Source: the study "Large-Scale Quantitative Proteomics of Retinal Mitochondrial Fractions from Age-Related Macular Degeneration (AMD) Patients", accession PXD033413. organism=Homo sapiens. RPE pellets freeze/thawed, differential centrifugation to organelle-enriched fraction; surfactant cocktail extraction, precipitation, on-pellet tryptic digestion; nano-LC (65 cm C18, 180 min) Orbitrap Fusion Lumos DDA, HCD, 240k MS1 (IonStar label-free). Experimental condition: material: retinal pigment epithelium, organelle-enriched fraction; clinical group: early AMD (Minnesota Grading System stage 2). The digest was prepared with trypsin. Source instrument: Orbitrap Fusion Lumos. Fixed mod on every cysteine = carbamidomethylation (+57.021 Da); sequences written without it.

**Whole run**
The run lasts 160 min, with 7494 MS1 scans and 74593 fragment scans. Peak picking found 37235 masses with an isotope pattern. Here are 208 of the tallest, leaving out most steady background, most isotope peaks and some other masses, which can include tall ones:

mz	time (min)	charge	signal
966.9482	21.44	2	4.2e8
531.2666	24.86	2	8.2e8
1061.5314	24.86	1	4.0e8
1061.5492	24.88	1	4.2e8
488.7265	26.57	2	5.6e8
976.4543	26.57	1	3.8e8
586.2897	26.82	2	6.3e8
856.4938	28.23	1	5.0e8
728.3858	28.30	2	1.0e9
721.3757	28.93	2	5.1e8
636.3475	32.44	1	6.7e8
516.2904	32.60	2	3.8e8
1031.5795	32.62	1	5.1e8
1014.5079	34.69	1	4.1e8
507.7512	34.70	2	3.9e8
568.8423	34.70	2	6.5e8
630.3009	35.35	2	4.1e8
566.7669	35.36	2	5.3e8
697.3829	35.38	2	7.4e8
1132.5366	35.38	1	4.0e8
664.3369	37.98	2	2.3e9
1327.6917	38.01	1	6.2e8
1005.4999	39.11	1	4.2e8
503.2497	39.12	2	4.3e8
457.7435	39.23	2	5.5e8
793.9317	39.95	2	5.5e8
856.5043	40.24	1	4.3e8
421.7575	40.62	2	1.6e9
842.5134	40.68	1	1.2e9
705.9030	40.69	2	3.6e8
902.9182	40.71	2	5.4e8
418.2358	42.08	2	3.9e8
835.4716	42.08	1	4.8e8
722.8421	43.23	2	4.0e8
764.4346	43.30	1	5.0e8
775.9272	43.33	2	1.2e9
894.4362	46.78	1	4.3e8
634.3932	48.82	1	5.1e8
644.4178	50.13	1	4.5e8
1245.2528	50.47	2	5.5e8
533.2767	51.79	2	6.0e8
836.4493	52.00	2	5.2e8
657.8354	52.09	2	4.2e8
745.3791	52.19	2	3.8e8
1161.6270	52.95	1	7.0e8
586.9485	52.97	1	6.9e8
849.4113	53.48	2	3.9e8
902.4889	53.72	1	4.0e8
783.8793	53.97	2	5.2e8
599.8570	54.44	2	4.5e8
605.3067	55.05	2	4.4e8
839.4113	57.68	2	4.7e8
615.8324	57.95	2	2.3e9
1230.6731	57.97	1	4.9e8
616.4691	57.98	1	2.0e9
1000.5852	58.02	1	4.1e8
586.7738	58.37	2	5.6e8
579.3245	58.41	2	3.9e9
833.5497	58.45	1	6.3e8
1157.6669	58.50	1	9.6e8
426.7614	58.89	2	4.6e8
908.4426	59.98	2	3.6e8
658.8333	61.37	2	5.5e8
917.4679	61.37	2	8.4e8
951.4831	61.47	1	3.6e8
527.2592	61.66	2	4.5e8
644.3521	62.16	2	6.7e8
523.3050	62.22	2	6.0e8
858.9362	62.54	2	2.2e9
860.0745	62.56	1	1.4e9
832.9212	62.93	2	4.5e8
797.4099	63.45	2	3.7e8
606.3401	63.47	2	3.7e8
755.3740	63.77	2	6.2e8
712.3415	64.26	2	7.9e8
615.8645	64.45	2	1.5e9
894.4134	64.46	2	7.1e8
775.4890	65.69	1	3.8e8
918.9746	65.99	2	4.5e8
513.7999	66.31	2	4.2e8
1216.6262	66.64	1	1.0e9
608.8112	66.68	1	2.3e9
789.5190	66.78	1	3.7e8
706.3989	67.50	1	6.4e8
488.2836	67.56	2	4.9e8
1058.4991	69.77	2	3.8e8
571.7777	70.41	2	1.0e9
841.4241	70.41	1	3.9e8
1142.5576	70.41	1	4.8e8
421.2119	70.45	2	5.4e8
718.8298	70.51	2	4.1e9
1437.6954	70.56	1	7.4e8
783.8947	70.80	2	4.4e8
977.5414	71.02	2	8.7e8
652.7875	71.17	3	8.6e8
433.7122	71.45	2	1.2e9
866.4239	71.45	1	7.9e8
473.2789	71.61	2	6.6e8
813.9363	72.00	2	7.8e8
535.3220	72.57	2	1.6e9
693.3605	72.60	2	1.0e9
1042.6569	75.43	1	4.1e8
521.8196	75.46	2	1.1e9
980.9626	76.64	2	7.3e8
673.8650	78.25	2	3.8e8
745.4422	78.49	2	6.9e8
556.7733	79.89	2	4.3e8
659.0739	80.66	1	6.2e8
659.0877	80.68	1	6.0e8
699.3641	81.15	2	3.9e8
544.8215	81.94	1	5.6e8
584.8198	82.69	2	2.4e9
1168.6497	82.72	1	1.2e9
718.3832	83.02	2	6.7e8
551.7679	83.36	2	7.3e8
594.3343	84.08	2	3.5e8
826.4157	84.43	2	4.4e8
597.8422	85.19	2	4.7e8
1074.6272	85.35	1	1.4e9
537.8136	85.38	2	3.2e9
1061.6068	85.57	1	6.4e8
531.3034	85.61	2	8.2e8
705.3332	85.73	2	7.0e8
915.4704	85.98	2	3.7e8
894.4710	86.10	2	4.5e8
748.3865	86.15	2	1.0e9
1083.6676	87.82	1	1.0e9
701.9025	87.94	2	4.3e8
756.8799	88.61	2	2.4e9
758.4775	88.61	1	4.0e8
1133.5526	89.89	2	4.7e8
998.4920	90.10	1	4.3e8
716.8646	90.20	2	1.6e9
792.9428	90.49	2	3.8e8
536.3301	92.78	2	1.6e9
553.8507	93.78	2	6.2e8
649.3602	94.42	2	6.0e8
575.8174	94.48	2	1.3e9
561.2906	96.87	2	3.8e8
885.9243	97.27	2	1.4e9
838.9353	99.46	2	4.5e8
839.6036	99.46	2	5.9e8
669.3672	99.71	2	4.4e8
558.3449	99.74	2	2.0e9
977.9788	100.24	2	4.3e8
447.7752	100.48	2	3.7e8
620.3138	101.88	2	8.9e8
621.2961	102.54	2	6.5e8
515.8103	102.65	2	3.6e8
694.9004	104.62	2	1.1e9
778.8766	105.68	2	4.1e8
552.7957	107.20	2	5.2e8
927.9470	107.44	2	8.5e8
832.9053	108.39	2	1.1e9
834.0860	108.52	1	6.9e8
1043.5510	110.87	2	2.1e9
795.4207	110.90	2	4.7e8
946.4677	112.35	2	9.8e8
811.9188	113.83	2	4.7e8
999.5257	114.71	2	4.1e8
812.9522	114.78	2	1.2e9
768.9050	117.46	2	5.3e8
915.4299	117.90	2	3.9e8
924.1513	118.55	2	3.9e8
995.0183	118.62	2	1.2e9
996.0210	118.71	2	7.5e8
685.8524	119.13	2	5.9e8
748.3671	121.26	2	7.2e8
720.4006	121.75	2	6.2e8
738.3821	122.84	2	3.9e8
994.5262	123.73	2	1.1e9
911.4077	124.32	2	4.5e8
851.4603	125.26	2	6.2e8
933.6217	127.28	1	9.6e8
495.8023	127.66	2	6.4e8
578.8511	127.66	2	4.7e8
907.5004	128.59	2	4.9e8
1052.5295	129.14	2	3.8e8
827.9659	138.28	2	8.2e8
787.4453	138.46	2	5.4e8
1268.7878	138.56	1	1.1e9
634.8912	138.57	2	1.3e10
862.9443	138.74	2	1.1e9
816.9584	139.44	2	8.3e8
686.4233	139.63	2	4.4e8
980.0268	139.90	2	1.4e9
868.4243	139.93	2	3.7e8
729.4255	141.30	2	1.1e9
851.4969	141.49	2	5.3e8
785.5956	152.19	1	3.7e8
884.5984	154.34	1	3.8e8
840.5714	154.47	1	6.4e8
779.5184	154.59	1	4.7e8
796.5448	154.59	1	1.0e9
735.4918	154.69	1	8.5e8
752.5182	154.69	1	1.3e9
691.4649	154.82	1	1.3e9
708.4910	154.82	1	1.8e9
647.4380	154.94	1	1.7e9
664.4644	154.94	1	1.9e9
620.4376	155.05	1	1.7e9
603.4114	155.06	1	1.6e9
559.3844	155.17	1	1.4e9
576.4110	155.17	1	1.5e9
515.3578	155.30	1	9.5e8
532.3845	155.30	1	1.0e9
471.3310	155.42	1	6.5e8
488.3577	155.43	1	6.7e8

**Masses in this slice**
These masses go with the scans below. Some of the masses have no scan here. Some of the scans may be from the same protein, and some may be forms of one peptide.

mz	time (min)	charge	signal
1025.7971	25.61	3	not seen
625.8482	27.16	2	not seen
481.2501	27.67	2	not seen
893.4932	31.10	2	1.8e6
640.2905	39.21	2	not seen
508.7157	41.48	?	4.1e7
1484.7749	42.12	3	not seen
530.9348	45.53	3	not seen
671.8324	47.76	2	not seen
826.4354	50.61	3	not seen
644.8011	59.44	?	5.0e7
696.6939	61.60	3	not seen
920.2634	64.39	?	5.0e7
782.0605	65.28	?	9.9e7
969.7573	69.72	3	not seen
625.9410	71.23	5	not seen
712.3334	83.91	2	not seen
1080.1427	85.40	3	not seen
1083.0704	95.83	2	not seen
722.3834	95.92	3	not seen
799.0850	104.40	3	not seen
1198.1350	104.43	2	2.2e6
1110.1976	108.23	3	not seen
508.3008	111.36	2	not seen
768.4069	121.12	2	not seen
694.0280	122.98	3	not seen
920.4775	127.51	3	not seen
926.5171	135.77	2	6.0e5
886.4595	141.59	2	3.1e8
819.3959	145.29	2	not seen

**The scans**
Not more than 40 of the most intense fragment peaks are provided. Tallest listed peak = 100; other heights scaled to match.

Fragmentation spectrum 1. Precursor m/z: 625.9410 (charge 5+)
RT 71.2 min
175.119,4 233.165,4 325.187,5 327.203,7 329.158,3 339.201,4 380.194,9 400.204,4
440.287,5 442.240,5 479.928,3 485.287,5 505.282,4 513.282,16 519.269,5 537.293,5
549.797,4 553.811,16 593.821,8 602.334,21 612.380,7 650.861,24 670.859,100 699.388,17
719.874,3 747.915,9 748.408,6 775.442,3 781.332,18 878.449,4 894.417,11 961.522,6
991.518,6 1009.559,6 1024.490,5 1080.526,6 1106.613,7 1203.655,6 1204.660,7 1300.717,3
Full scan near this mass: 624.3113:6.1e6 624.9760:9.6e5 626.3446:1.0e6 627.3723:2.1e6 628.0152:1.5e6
Candidate: LEHPPPPPAHLPGPPPPPPPPPHYPVLQR (0.90)
Protein: Myelin regulatory factor (MYRF, Q9Y2G1)
Explained peaks:
y1: 175.119
b3: 380.194
b14 3+: 479.928
y8 2+: 505.282
y9 2+: 553.811
b11 2+: 593.821
y10 2+: 602.334
y5: 612.380
y11 2+: 650.861
b13 2+: 670.859
y12 2+: 699.388
y13 2+: 747.915
y6: 775.442
y8: 1009.559
y9: 1106.613
y10: 1203.655
y10 M+1: 1204.660
y11: 1300.717

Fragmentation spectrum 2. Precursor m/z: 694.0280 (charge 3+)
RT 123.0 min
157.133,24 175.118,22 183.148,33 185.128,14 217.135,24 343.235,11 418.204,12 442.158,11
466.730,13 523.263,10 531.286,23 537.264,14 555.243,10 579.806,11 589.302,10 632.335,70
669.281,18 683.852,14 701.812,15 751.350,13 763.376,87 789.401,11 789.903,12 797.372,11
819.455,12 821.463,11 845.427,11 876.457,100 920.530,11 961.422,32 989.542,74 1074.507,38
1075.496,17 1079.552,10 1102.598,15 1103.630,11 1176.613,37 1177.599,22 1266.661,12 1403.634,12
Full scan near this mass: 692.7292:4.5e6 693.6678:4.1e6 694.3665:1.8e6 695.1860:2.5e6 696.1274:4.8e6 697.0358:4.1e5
Candidate: QQSDLDKYIILMTLQDR (0.90)
Protein: NADP-dependent malic enzyme, mitochondrial (ME3, Q16798)
Explained peaks:
y1: 175.118
y3: 418.204
b4-NH3: 442.158
y4: 531.286
b9-H2O 2+: 537.264
b5-NH3: 555.243
y5: 632.335
b6-H2O: 669.281
y6: 763.376
b7-H2O: 797.372
y7: 876.457
b8-NH3: 961.422
y8: 989.542
b9-NH3: 1074.507

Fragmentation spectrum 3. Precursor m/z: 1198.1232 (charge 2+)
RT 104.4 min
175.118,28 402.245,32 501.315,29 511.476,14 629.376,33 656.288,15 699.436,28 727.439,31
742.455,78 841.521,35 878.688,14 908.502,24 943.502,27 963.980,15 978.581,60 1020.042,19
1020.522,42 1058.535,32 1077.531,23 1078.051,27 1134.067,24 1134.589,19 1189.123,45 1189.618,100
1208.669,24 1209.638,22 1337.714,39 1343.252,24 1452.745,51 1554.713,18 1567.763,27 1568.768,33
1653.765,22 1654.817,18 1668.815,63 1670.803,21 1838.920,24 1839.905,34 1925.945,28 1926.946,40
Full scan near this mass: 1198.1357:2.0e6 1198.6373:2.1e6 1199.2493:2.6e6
Candidate: KLDLSGLTDDETEHVLQVVQR (0.99)
Protein: Rab effector MyRIP (MYRIP, Q8NFW9)
Explained peaks:
y1: 175.118
y3: 402.245
y4: 501.315
y5: 629.376
a7: 699.436
b7: 727.439
y6: 742.455
y7: 841.521
b9: 943.502
y8: 978.581
b10: 1058.535
y19 2+: 1077.531
y20 2+: 1134.067
precursor-H2O 2+: 1189.123
precursor-NH3 2+: 1189.618
y10: 1208.669
y11: 1337.714
y12: 1452.745
b14: 1554.713
y13: 1567.763
y13 M+1: 1568.768
b15: 1653.765
y14: 1668.815
y16: 1838.920
y17: 1925.945
y17 M+1: 1926.946

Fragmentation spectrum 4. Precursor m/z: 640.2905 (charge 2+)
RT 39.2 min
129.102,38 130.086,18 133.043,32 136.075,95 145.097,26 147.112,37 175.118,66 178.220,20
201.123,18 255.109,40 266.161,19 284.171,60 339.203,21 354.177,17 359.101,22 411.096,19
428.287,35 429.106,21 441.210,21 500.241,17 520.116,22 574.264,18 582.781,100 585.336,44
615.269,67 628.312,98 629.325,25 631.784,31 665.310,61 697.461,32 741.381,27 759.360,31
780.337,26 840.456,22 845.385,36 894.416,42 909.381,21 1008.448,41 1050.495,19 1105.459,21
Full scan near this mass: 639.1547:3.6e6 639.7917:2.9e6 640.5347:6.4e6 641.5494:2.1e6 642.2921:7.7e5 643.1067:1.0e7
Candidate: DRVEDVMMER (0.99)
Protein: Laminin subunit beta-1 (LAMB1, P07942)
Explained peaks:
y1: 175.118
b2-NH3: 255.109
b3-NH3: 354.177
b4: 500.241
y9-NH3 2+: 574.264
y9 2+: 582.781
b5: 615.269
precursor-NH3 2+: 631.784
y5: 665.310
y6: 780.337
b7: 845.385
y7: 909.381
y8: 1008.448
b9: 1105.459

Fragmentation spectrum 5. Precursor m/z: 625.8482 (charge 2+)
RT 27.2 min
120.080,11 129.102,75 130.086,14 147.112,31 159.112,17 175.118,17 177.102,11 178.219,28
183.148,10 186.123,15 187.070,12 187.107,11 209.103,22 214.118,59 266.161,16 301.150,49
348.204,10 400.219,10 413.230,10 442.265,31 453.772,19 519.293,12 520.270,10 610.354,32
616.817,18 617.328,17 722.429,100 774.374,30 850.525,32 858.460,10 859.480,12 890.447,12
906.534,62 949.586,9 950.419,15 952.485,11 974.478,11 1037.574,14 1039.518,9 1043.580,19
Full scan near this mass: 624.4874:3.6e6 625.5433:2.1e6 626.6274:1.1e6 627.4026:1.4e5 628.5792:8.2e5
Candidate: VNMPAKPAPPTK (0.90)
Protein: Cytoskeleton-associated protein 5 (CKAP5, Q14008)
Explained peaks:
y1-H2O: 129.102
y1-NH3: 130.086
y1: 147.112
a2: 186.123
b2: 214.118
y4: 442.265
y9 2+: 453.772
y10 2+: 519.293
y6: 610.354
precursor-NH3 2+: 617.328
y9: 906.534
y10: 1037.574

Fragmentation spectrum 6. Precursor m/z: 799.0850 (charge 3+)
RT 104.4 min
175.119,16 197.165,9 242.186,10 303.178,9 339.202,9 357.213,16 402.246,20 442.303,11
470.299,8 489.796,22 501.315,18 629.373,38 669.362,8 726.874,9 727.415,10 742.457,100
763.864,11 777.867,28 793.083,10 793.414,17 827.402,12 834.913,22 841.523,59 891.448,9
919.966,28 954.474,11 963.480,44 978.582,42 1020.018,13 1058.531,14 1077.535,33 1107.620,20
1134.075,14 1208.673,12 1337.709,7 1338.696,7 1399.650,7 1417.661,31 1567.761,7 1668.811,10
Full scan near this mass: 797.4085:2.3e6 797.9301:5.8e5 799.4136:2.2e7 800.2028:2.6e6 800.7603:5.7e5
The same neutral mass as scan 3, at another charge and at about the same time. Shared peaks include scan 3's y7, y8, y10, y11, y13, y14, y19 2+ and y20 2+.
Candidate: KLDLSGLTDDETEHVLQVVQR (0.99)
Protein: Rab effector MyRIP (MYRIP, Q8NFW9)
Explained peaks:
y1: 175.119
b2: 242.186
y2: 303.178
b3-H2O: 339.202
b3: 357.213
y3: 402.246
a4: 442.303
b4: 470.299
y8 2+: 489.796
y4: 501.315
y5: 629.373
y11 2+: 669.362
y12 2+: 726.874
y6: 742.457
b14 2+: 777.867
precursor-H2O 3+: 793.083
precursor-NH3 3+: 793.414
b15 2+: 827.402
y14 2+: 834.913
y7: 841.523
y15 2+: 891.448
y16 2+: 919.966
y17-H2O 2+: 954.474
y17 2+: 963.480
y8: 978.582
y18 2+: 1020.018
b10: 1058.531
y19 2+: 1077.535
y9: 1107.620
y20 2+: 1134.075
y10: 1208.673
y11: 1337.709
b13-H2O: 1399.650
b13: 1417.661
y13: 1567.761
y14: 1668.811

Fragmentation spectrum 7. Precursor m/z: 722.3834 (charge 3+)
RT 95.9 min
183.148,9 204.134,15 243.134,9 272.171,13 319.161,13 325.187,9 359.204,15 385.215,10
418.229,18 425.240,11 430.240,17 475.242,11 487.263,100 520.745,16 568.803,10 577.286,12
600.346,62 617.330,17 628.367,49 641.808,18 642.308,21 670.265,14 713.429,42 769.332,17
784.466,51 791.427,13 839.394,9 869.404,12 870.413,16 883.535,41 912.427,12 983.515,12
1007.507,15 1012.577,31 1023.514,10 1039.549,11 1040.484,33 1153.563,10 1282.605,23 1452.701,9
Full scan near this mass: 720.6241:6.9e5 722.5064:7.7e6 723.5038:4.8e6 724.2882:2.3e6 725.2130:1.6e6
Candidate: LLHTADTCQLEVALIGASPR (0.99)
Protein: Glycosylated lysosomal membrane protein (GLMP, Q8WWB7)
Explained peaks:
internal-LE: 243.134
y2: 272.171
y3: 359.204
y4: 430.240
y5: 487.263
b9 2+: 520.745
b10 2+: 577.286
y6: 600.346
b11 2+: 641.808
b11 2+ M+1: 642.308
y7: 713.429
y8: 784.466
y9: 883.535
b8: 912.427
y10: 1012.577
b9: 1040.484
b10: 1153.563
b11: 1282.605
b13: 1452.701
Probable co-eluting peptide: GTHMENVYDFYKPNLASEYPIVDGK (4+), giving y2 204.134, y3 319.161, y4 418.229, y6 628.367, b6 670.265, b7 769.332, y7 791.427, y9 1007.507

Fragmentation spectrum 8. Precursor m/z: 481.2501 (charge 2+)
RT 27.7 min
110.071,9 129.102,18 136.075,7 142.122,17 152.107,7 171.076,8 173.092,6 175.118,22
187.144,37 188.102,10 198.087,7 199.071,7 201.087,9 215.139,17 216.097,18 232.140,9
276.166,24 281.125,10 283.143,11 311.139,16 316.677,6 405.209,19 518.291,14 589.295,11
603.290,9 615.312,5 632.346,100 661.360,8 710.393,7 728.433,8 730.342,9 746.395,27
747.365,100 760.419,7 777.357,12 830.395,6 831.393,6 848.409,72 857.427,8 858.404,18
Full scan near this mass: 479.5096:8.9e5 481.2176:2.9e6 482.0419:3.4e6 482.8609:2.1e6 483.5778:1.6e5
Candidate: LTDNLETR (0.99)
Protein: Myelin regulatory factor (MYRF, Q9Y2G1)
Explained peaks:
y1: 175.118
a2: 187.144
b2: 215.139
y2: 276.166
y3: 405.209
y4: 518.291
y5-NH3: 615.312
y6-NH3: 730.342
y6: 747.365
y7-H2O: 830.395
y7: 848.409

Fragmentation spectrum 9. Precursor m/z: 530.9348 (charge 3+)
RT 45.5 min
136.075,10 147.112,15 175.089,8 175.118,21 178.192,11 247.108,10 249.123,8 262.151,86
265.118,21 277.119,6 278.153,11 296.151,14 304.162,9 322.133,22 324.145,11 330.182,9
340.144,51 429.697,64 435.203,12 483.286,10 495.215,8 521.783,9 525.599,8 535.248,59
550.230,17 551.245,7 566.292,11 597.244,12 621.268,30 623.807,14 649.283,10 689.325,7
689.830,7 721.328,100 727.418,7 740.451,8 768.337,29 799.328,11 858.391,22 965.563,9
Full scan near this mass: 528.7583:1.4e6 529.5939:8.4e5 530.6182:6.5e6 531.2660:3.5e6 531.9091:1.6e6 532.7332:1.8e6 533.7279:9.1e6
Candidate: NPN[Ammonia-loss]TSEPQHLLVMK (0.20) or N[Ammonia-loss]PNTSEPQHLLVMK (0.20)
Same sequence; the site is what is uncertain.
Protein: Sodium/potassium-transporting ATPase subunit alpha-1 (ATP1A1, P05023), if the peptide is right
Explained peaks, taking the likeliest candidate:
y1: 147.112
y2: 278.153
y8 2+: 483.286
b10 2+: 551.245
y6: 740.451
y8: 965.563

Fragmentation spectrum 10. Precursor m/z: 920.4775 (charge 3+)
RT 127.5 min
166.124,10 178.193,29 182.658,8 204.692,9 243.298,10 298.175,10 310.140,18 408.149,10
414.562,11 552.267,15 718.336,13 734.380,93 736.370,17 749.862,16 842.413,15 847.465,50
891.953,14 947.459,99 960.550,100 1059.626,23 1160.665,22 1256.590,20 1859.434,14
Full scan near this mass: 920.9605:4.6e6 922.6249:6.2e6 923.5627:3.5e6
Candidate: YEALRGEQPPDLETTVILPESVFR (0.90)
Protein: Cadherin EGF LAG seven-pass G-type receptor 2 (CELSR2, Q9HCU4)
Explained peaks:
internal-PPD: 310.140
internal-PPDLE: 552.267
y6: 734.380
b13 2+: 749.862
y7: 847.465
b8: 947.459
y8: 960.550
y9: 1059.626
y10: 1160.665
b11: 1256.590

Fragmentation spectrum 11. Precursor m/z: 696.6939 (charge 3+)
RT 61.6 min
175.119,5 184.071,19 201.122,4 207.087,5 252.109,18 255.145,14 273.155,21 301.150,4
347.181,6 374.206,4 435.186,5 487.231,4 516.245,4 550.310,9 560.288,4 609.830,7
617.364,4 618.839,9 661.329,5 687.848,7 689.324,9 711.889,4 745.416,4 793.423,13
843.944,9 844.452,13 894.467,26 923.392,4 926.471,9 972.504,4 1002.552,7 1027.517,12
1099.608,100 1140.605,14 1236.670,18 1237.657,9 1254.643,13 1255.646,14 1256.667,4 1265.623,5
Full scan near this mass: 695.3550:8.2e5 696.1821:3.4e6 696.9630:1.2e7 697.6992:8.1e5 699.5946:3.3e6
Candidate: GSGVTTYSVHPGTVQSE[Methyl]LVR (0.85)
Protein: Retinol dehydrogenase 11 (RDH11, Q8TC12)
Explained peaks:
y1: 175.119
b3-H2O: 184.071
internal-VT: 201.122
a4: 273.155
b4: 301.150
internal-YSVH: 487.231
y10 2+: 550.310
y11-H2O 2+: 609.830
y5: 617.364
y11 2+: 618.839
y13 2+: 711.889
y6: 745.416
y14 2+: 793.423
y15 2+: 843.944
y15 2+ M+1: 844.452
y16 2+: 894.467
y18 2+: 972.504
y9: 1002.552
y10: 1099.608
y11: 1236.670

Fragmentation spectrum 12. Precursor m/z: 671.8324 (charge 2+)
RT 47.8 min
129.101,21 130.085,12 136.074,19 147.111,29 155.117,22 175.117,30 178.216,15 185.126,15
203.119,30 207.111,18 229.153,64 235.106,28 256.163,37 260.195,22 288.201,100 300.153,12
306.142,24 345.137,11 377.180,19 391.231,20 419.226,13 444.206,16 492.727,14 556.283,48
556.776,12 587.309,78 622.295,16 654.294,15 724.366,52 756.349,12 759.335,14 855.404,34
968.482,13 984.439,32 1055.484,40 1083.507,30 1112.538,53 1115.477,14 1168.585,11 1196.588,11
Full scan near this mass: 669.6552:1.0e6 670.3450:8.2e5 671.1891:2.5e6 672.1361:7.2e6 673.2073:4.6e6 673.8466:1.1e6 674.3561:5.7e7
Candidate: VMGSLMHPSDLR (0.99)
Protein: Myelin regulatory factor (MYRF, Q9Y2G1)
Explained peaks:
y1: 175.117
a2: 203.119
y2: 288.201
y10 2+: 556.776
y5: 587.309
y11 2+: 622.295
y6: 724.366
b7: 756.349
y7: 855.404
y8: 968.482
y10: 1112.538
Probable co-eluting peptide: ADDGRPFPQVIK (2+), giving y1 147.111, y2 260.195, b7 759.335, b9 984.439, b10 1083.507, b11 1196.588

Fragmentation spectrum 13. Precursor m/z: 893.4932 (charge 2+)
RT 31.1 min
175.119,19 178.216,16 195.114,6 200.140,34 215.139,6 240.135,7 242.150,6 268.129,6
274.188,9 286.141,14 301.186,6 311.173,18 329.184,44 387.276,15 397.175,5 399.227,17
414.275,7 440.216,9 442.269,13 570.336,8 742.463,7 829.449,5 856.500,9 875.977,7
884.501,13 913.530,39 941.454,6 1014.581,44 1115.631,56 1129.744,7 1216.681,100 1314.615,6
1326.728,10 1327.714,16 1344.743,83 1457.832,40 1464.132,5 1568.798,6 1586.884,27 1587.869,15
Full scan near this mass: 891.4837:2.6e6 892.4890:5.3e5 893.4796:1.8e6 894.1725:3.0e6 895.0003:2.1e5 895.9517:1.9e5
Candidate: AKEIQTTTGNQQVLVR (0.99)
Protein: Retinol dehydrogenase 11 (RDH11, Q8TC12)
Explained peaks:
y1: 175.119
b2: 200.140
internal-IQ: 242.150
y2: 274.188
a3: 301.186
b3-H2O: 311.173
b3: 329.184
y3: 387.276
a4: 414.275
b4: 442.269
b5: 570.336
y6: 742.463
y7: 856.500
precursor-H2O 2+: 884.501
y8: 913.530
y9: 1014.581
y10: 1115.631
y11: 1216.681
y12-H2O: 1326.728
y12-NH3: 1327.714
y12: 1344.743
y13: 1457.832
y14: 1586.884

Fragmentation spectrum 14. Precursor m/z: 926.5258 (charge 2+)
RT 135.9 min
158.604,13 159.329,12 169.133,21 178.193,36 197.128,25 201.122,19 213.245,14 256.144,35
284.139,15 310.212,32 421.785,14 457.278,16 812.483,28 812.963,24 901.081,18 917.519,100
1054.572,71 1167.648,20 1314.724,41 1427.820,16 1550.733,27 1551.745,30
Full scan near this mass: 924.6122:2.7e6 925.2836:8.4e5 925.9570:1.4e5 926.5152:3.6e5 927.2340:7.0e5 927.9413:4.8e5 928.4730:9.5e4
Candidate: EVPVIFIHPLNTGLFR (0.90)
Protein: Ral GTPase-activating protein subunit beta (RALGAPB, Q86X10)
Explained peaks:
internal-VP-CO: 169.133
internal-VP: 197.128
a2: 201.122
internal-PVI: 310.212
internal-PVIF: 457.278
y14 2+: 812.483
y8: 917.519
y9: 1054.572
y10: 1167.648
y11: 1314.724
y12: 1427.820

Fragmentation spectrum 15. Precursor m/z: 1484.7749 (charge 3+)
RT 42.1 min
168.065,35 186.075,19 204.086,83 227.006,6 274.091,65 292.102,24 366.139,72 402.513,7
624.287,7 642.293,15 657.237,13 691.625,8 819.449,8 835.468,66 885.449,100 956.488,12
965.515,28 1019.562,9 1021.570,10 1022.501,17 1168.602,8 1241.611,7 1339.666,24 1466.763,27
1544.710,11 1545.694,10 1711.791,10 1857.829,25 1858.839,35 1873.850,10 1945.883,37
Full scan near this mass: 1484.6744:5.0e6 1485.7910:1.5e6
Candidate: no peptide assigned

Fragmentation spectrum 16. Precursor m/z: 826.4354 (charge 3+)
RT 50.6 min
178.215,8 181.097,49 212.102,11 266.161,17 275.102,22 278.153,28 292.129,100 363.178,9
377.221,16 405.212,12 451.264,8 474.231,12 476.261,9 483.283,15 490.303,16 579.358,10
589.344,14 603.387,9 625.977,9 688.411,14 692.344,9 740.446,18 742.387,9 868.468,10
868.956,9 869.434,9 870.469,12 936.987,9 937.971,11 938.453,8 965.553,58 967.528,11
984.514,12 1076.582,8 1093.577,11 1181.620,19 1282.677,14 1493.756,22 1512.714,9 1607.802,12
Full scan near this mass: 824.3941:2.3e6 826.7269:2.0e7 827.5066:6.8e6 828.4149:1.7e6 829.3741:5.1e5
Candidate: YQLSIHKNPNTSEPQHLLVMK (0.99)
Protein: Sodium/potassium-transporting ATPase subunit alpha-1 (ATP1A1, P05023)
Explained peaks:
internal-NP: 212.102
internal-HK: 266.161
b2-NH3: 275.102
y2: 278.153
b2: 292.129
b6-NH3 2+: 363.178
y3: 377.221
b3: 405.212
internal-LSIH: 451.264
b4-H2O: 474.231
internal-PQHL: 476.261
y8 2+: 483.283
y4: 490.303
internal-PQHLL: 589.344
y5: 603.387
internal-PQHLLV: 688.411
b12 2+: 692.344
y6: 740.446
b6: 742.387
y15 2+: 868.468
b15 2+: 869.434
b7: 870.469
y16 2+: 936.987
b16 2+: 937.971
y8: 965.553
b8: 984.514
y9-H2O: 1076.582
y19 2+: 1093.577
y10: 1181.620
y11: 1282.677
y13: 1493.756
b13: 1512.714
y14: 1607.802

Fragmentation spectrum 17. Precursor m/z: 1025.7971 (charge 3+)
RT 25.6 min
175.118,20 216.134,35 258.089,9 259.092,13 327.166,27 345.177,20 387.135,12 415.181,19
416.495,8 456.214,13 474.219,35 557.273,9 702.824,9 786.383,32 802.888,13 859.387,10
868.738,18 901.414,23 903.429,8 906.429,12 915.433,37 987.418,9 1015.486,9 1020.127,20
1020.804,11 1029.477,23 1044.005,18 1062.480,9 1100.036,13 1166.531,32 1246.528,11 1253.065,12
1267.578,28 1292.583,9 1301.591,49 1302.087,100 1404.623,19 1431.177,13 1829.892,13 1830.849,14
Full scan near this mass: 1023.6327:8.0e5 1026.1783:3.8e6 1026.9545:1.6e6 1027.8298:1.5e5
Candidate: SKEEPCEEGSLPQSLHTHQDTQGTSHR (0.99)
Protein: Myelin regulatory factor (MYRF, Q9Y2G1)
Explained peaks:
y1: 175.118
b2: 216.134
internal-PC: 258.089
internal-EE: 259.092
b3-H2O: 327.166
b3: 345.177
internal-EPC: 387.135
b4-H2O: 456.214
b4: 474.219
y5: 557.273
y12 2+: 702.824
y7: 786.383
y14 2+: 802.888
y8: 901.414
y16-H2O 2+: 906.429
y16 2+: 915.433
y18 2+: 1015.486
precursor-NH3 3+: 1020.127
y9: 1029.477
y19 2+: 1044.005
y10: 1166.531
b11: 1246.528
y22 2+: 1253.065
y11: 1267.578
y23-H2O 2+: 1292.583
y23 2+: 1301.591
y23 2+ M+1: 1302.087
y12: 1404.623
y16: 1829.892

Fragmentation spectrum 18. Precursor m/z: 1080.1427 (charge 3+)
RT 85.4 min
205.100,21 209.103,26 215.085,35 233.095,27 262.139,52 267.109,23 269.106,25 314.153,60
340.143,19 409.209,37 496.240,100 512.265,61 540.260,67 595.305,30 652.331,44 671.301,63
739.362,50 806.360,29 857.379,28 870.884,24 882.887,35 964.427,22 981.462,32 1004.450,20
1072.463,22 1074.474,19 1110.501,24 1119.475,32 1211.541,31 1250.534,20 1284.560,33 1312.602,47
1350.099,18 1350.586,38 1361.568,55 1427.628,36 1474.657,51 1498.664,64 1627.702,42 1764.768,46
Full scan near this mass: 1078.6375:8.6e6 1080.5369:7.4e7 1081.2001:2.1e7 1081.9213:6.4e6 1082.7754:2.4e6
Candidate: MTVAHMWFDNQIHEADTTENQSGVSFDK (0.99)
Protein: Sodium/potassium-transporting ATPase subunit alpha-1 (ATP1A1, P05023)
Explained peaks:
a2: 205.100
internal-AH: 209.103
b2-H2O: 215.085
b2: 233.095
y2: 262.139
internal-HE: 267.109
internal-HM: 269.106
b3-H2O: 314.153
internal-AHM: 340.143
y3: 409.209
y4: 496.240
a5: 512.265
b5: 540.260
y5: 595.305
y6: 652.331
b6: 671.301
y7: 739.362
b13 2+: 806.360
b7: 857.379
b14 2+: 870.884
y16 2+: 882.887
y9-NH3: 964.427
y9: 981.462
b8: 1004.450
precursor-NH3 3+: 1074.474
y10: 1110.501
b9: 1119.475
b21 2+: 1250.534
y22 2+: 1284.560
y12: 1312.602
y23 2+: 1350.099
b11: 1361.568
y13: 1427.628
b12: 1474.657
y14: 1498.664
y15: 1627.702
y16: 1764.768

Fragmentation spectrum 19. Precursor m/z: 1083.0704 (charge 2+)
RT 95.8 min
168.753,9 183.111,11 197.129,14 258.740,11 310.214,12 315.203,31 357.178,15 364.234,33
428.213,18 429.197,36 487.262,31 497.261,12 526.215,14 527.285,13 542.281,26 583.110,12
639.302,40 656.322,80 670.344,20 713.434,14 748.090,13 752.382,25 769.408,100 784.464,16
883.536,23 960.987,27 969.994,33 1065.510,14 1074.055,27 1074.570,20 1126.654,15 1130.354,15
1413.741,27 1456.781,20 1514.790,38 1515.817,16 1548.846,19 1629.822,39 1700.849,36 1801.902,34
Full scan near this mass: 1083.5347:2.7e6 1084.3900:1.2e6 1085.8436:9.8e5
The same neutral mass as scan 7, at another charge and at about the same time. Shared peaks include that scan's y5, y7, y8 and y9.
Candidate: LLHTADTCQLEVALIGASPR (0.99)
Protein: Glycosylated lysosomal membrane protein (GLMP, Q8WWB7)
Explained peaks:
b3: 364.234
y5: 487.262
y7: 713.434
b7: 752.382
y8: 784.464
y9: 883.536
y18-H2O 2+: 960.987
y18 2+: 969.994
precursor-H2O 2+: 1074.055
precursor-NH3 2+: 1074.570
y13: 1413.741
y14: 1514.790
y15: 1629.822
y16: 1700.849
y17: 1801.902

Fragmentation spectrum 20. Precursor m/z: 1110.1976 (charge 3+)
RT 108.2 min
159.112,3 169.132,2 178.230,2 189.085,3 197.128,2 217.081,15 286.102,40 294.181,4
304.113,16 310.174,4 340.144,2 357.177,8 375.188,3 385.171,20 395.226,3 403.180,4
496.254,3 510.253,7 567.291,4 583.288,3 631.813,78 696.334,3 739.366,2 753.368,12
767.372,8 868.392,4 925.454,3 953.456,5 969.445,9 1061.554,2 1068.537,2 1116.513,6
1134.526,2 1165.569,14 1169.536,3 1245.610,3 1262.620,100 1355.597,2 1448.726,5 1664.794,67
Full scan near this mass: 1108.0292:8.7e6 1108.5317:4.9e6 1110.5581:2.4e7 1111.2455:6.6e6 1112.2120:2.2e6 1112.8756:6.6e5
Candidate: no peptide assigned

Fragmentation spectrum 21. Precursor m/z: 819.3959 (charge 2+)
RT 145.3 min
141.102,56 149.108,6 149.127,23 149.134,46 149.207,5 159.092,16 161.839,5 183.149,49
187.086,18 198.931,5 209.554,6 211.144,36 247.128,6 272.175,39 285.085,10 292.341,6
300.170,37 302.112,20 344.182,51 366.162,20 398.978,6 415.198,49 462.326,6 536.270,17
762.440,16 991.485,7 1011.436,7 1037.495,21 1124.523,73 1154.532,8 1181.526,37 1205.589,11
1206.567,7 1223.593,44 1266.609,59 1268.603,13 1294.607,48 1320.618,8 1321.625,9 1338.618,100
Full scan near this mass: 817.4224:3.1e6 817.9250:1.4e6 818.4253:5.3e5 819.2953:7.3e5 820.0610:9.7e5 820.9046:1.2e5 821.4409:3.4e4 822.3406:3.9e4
Candidate: no confident match

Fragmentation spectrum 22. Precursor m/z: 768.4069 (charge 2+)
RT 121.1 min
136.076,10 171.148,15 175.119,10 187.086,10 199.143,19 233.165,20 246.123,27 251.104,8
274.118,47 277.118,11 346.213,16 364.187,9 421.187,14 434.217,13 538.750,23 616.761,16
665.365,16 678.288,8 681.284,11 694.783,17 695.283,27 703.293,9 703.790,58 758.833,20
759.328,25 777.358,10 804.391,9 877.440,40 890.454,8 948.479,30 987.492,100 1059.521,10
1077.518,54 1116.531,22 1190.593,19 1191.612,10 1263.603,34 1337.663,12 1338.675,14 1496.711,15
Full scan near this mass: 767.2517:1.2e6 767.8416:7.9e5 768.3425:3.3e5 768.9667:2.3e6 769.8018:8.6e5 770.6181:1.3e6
Candidate: VVFIEAPDFETLR (0.99)
Protein: MAGUK p55 subfamily member 2 (MPP2, Q14168)
Explained peaks:
a2: 171.148
y1: 175.119
b2: 199.143
b3: 346.213
y5: 665.365
y7: 877.440
y8: 948.479
y9-H2O: 1059.521
y9: 1077.518
y10: 1190.593
y11: 1337.663
y11 M+1: 1338.675

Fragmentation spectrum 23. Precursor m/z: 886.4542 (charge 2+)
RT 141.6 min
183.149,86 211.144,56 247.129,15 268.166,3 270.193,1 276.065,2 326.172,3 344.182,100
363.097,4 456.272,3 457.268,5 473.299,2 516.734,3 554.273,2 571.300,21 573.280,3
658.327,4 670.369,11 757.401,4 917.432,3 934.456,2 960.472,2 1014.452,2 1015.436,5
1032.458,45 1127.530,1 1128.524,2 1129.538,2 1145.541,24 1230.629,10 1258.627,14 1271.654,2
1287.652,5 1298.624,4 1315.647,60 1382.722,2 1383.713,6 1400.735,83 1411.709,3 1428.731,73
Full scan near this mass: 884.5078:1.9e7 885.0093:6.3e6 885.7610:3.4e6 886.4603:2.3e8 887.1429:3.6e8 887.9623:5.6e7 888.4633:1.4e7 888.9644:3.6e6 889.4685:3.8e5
Candidate: RLWDVSCDLLGLPID (0.99)
Protein: Retinol dehydrogenase 11 (RDH11, Q8TC12)
Explained peaks:
internal-LP-CO: 183.149
internal-LP: 211.144
y2: 247.129
internal-GLP: 268.166
b2: 270.193
internal-CD: 276.065
y3-H2O: 326.172
y3: 344.182
internal-SCD: 363.097
b3: 456.272
y4: 457.268
b8 2+: 516.734
b4-NH3: 554.273
b4: 571.300
b9 2+: 573.280
b11 2+: 658.327
b5: 670.369
b6: 757.401
b7: 917.432
b8-H2O: 1014.452
b8-NH3: 1015.436
b8: 1032.458
b9-H2O: 1127.530
b9-NH3: 1128.524
b9: 1145.541
a10: 1230.629
b10: 1258.627
a11: 1287.652
b11-NH3: 1298.624
b11: 1315.647
a12: 1400.735
b12-NH3: 1411.709
b12: 1428.731

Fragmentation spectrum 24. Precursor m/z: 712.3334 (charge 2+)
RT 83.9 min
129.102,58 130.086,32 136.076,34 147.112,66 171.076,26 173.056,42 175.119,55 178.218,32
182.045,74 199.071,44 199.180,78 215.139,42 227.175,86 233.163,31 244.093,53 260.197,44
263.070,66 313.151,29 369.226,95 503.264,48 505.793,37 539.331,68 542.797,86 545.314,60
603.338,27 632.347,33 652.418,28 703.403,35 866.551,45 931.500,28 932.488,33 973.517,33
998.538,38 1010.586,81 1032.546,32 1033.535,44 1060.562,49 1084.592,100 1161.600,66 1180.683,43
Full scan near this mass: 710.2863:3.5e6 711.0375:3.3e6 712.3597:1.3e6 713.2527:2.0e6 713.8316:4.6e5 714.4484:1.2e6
Candidate: DM[Oxidation]TSEQLDDILK (0.99)
Protein: Sodium/potassium-transporting ATPase subunit alpha-1 (ATP1A1, P05023)
Explained peaks:
y1-H2O: 129.102
y1-NH3: 130.086
y1: 147.112
b2-CH4SO: 199.071
y2: 260.197
b2: 263.070
y5: 603.338
y8: 973.517
y9: 1060.562
y10: 1161.600

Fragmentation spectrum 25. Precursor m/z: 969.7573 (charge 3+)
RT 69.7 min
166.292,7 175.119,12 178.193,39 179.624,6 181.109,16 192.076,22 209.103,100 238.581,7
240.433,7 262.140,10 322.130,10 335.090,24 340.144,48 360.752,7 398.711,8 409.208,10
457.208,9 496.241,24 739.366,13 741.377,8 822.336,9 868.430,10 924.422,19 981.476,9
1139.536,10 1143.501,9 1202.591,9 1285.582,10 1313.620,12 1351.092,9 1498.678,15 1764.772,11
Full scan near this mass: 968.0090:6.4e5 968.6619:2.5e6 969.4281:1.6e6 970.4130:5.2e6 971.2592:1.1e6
Compared with scan 18, the neutral mass is about 331.16 Da lighter. The peaks in common include that scan's y2, y3, y4, y7, y9, y14 and y16. Moved by the same mass: scan 18's b5 to 209.103 (b2 here), b6 to 340.144 (b3 here), b12 to 1143.501 (b9 here).
Candidate: AHMWFDNQIHEADTTENQSGVSFDK (0.90)
Protein: Sodium/potassium-transporting ATPase subunit alpha-1 (ATP1A1, P05023)
Explained peaks:
a2: 181.109
b2: 209.103
y2: 262.140
b3-H2O: 322.130
b3: 340.144
y3: 409.208
y4: 496.241
y7: 739.366
y9: 981.476
b9: 1143.501
y14: 1498.678
y16: 1764.772

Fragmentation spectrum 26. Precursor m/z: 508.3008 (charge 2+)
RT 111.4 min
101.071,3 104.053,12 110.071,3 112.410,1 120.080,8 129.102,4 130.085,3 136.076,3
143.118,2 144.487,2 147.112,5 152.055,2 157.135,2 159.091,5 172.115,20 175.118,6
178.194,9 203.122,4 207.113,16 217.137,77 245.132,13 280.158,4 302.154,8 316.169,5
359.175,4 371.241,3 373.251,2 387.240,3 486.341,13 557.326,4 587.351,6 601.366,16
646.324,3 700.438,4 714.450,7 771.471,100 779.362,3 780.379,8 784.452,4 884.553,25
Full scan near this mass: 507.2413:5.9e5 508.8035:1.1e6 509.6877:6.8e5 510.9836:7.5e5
Candidate: MLGLDLVVR (0.99)
Protein: Dedicator of cytokinesis protein 5 (DOCK5, Q9H7D0)
Explained peaks:
Imm-M: 104.053
y1: 175.118
a2: 217.137
b2: 245.132
b3: 302.154
y3: 373.251
y4: 486.341
y5: 601.366
y6: 714.450
y7: 771.471
y8: 884.553

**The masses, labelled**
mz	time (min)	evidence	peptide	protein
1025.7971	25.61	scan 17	SKEEPCEEGSLPQSLHTHQDTQGTSHR	MYRF
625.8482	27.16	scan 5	VNMPAKPAPPTK	CKAP5
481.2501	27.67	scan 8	LTDNLETR	MYRF
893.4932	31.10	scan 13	AKEIQTTTGNQQVLVR	RDH11
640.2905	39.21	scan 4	DRVEDVMMER	LAMB1
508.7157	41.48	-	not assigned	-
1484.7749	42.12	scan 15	not assigned	-
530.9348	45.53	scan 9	NPN[Ammonia-loss]TSEPQHLLVMK (only a guess)	ATP1A1, if the peptide is right
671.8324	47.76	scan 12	VMGSLMHPSDLR	MYRF
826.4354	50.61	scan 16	YQLSIHKNPNTSEPQHLLVMK	ATP1A1
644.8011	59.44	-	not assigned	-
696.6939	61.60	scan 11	GSGVTTYSVHPGTVQSE[Methyl]LVR	RDH11
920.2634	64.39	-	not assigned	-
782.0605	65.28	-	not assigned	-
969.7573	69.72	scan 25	AHMWFDNQIHEADTTENQSGVSFDK	ATP1A1
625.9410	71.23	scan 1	LEHPPPPPAHLPGPPPPPPPPPHYPVLQR	MYRF
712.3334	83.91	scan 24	DM[Oxidation]TSEQLDDILK	ATP1A1
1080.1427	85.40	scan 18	MTVAHMWFDNQIHEADTTENQSGVSFDK	ATP1A1
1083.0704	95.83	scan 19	LLHTADTCQLEVALIGASPR	GLMP
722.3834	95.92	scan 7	LLHTADTCQLEVALIGASPR	GLMP
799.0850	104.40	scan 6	KLDLSGLTDDETEHVLQVVQR	MYRIP
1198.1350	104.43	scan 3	KLDLSGLTDDETEHVLQVVQR	MYRIP
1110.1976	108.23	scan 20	not assigned	-
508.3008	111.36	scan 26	MLGLDLVVR	DOCK5
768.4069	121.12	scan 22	VVFIEAPDFETLR	MPP2
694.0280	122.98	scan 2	QQSDLDKYIILMTLQDR	ME3
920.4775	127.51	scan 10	YEALRGEQPPDLETTVILPESVFR	CELSR2
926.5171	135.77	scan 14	EVPVIFIHPLNTGLFR	RALGAPB
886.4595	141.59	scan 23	RLWDVSCDLLGLPID	RDH11
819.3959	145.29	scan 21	not assigned	-

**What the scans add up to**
- Scans 1, 8, 12 and 17: 4 peptides of Myelin regulatory factor (MYRF, Q9Y2G1). These scans cover residues 175-203, 579-590, 688-695 and 1079-1105 of its 1151 residues.
- Scans 11, 13 and 23: 3 peptides of Retinol dehydrogenase 11 (RDH11, Q8TC12). These scans cover residues 82-97, 222-241 and 304-318 of its 318 residues.
- Scans 16, 18, 24 and 25: 4 peptides of Sodium/potassium-transporting ATPase subunit alpha-1 (ATP1A1, P05023). These scans cover residues 386-413, 488-508 and 672-683 of its 1023 residues. Scan 9 may belong here too.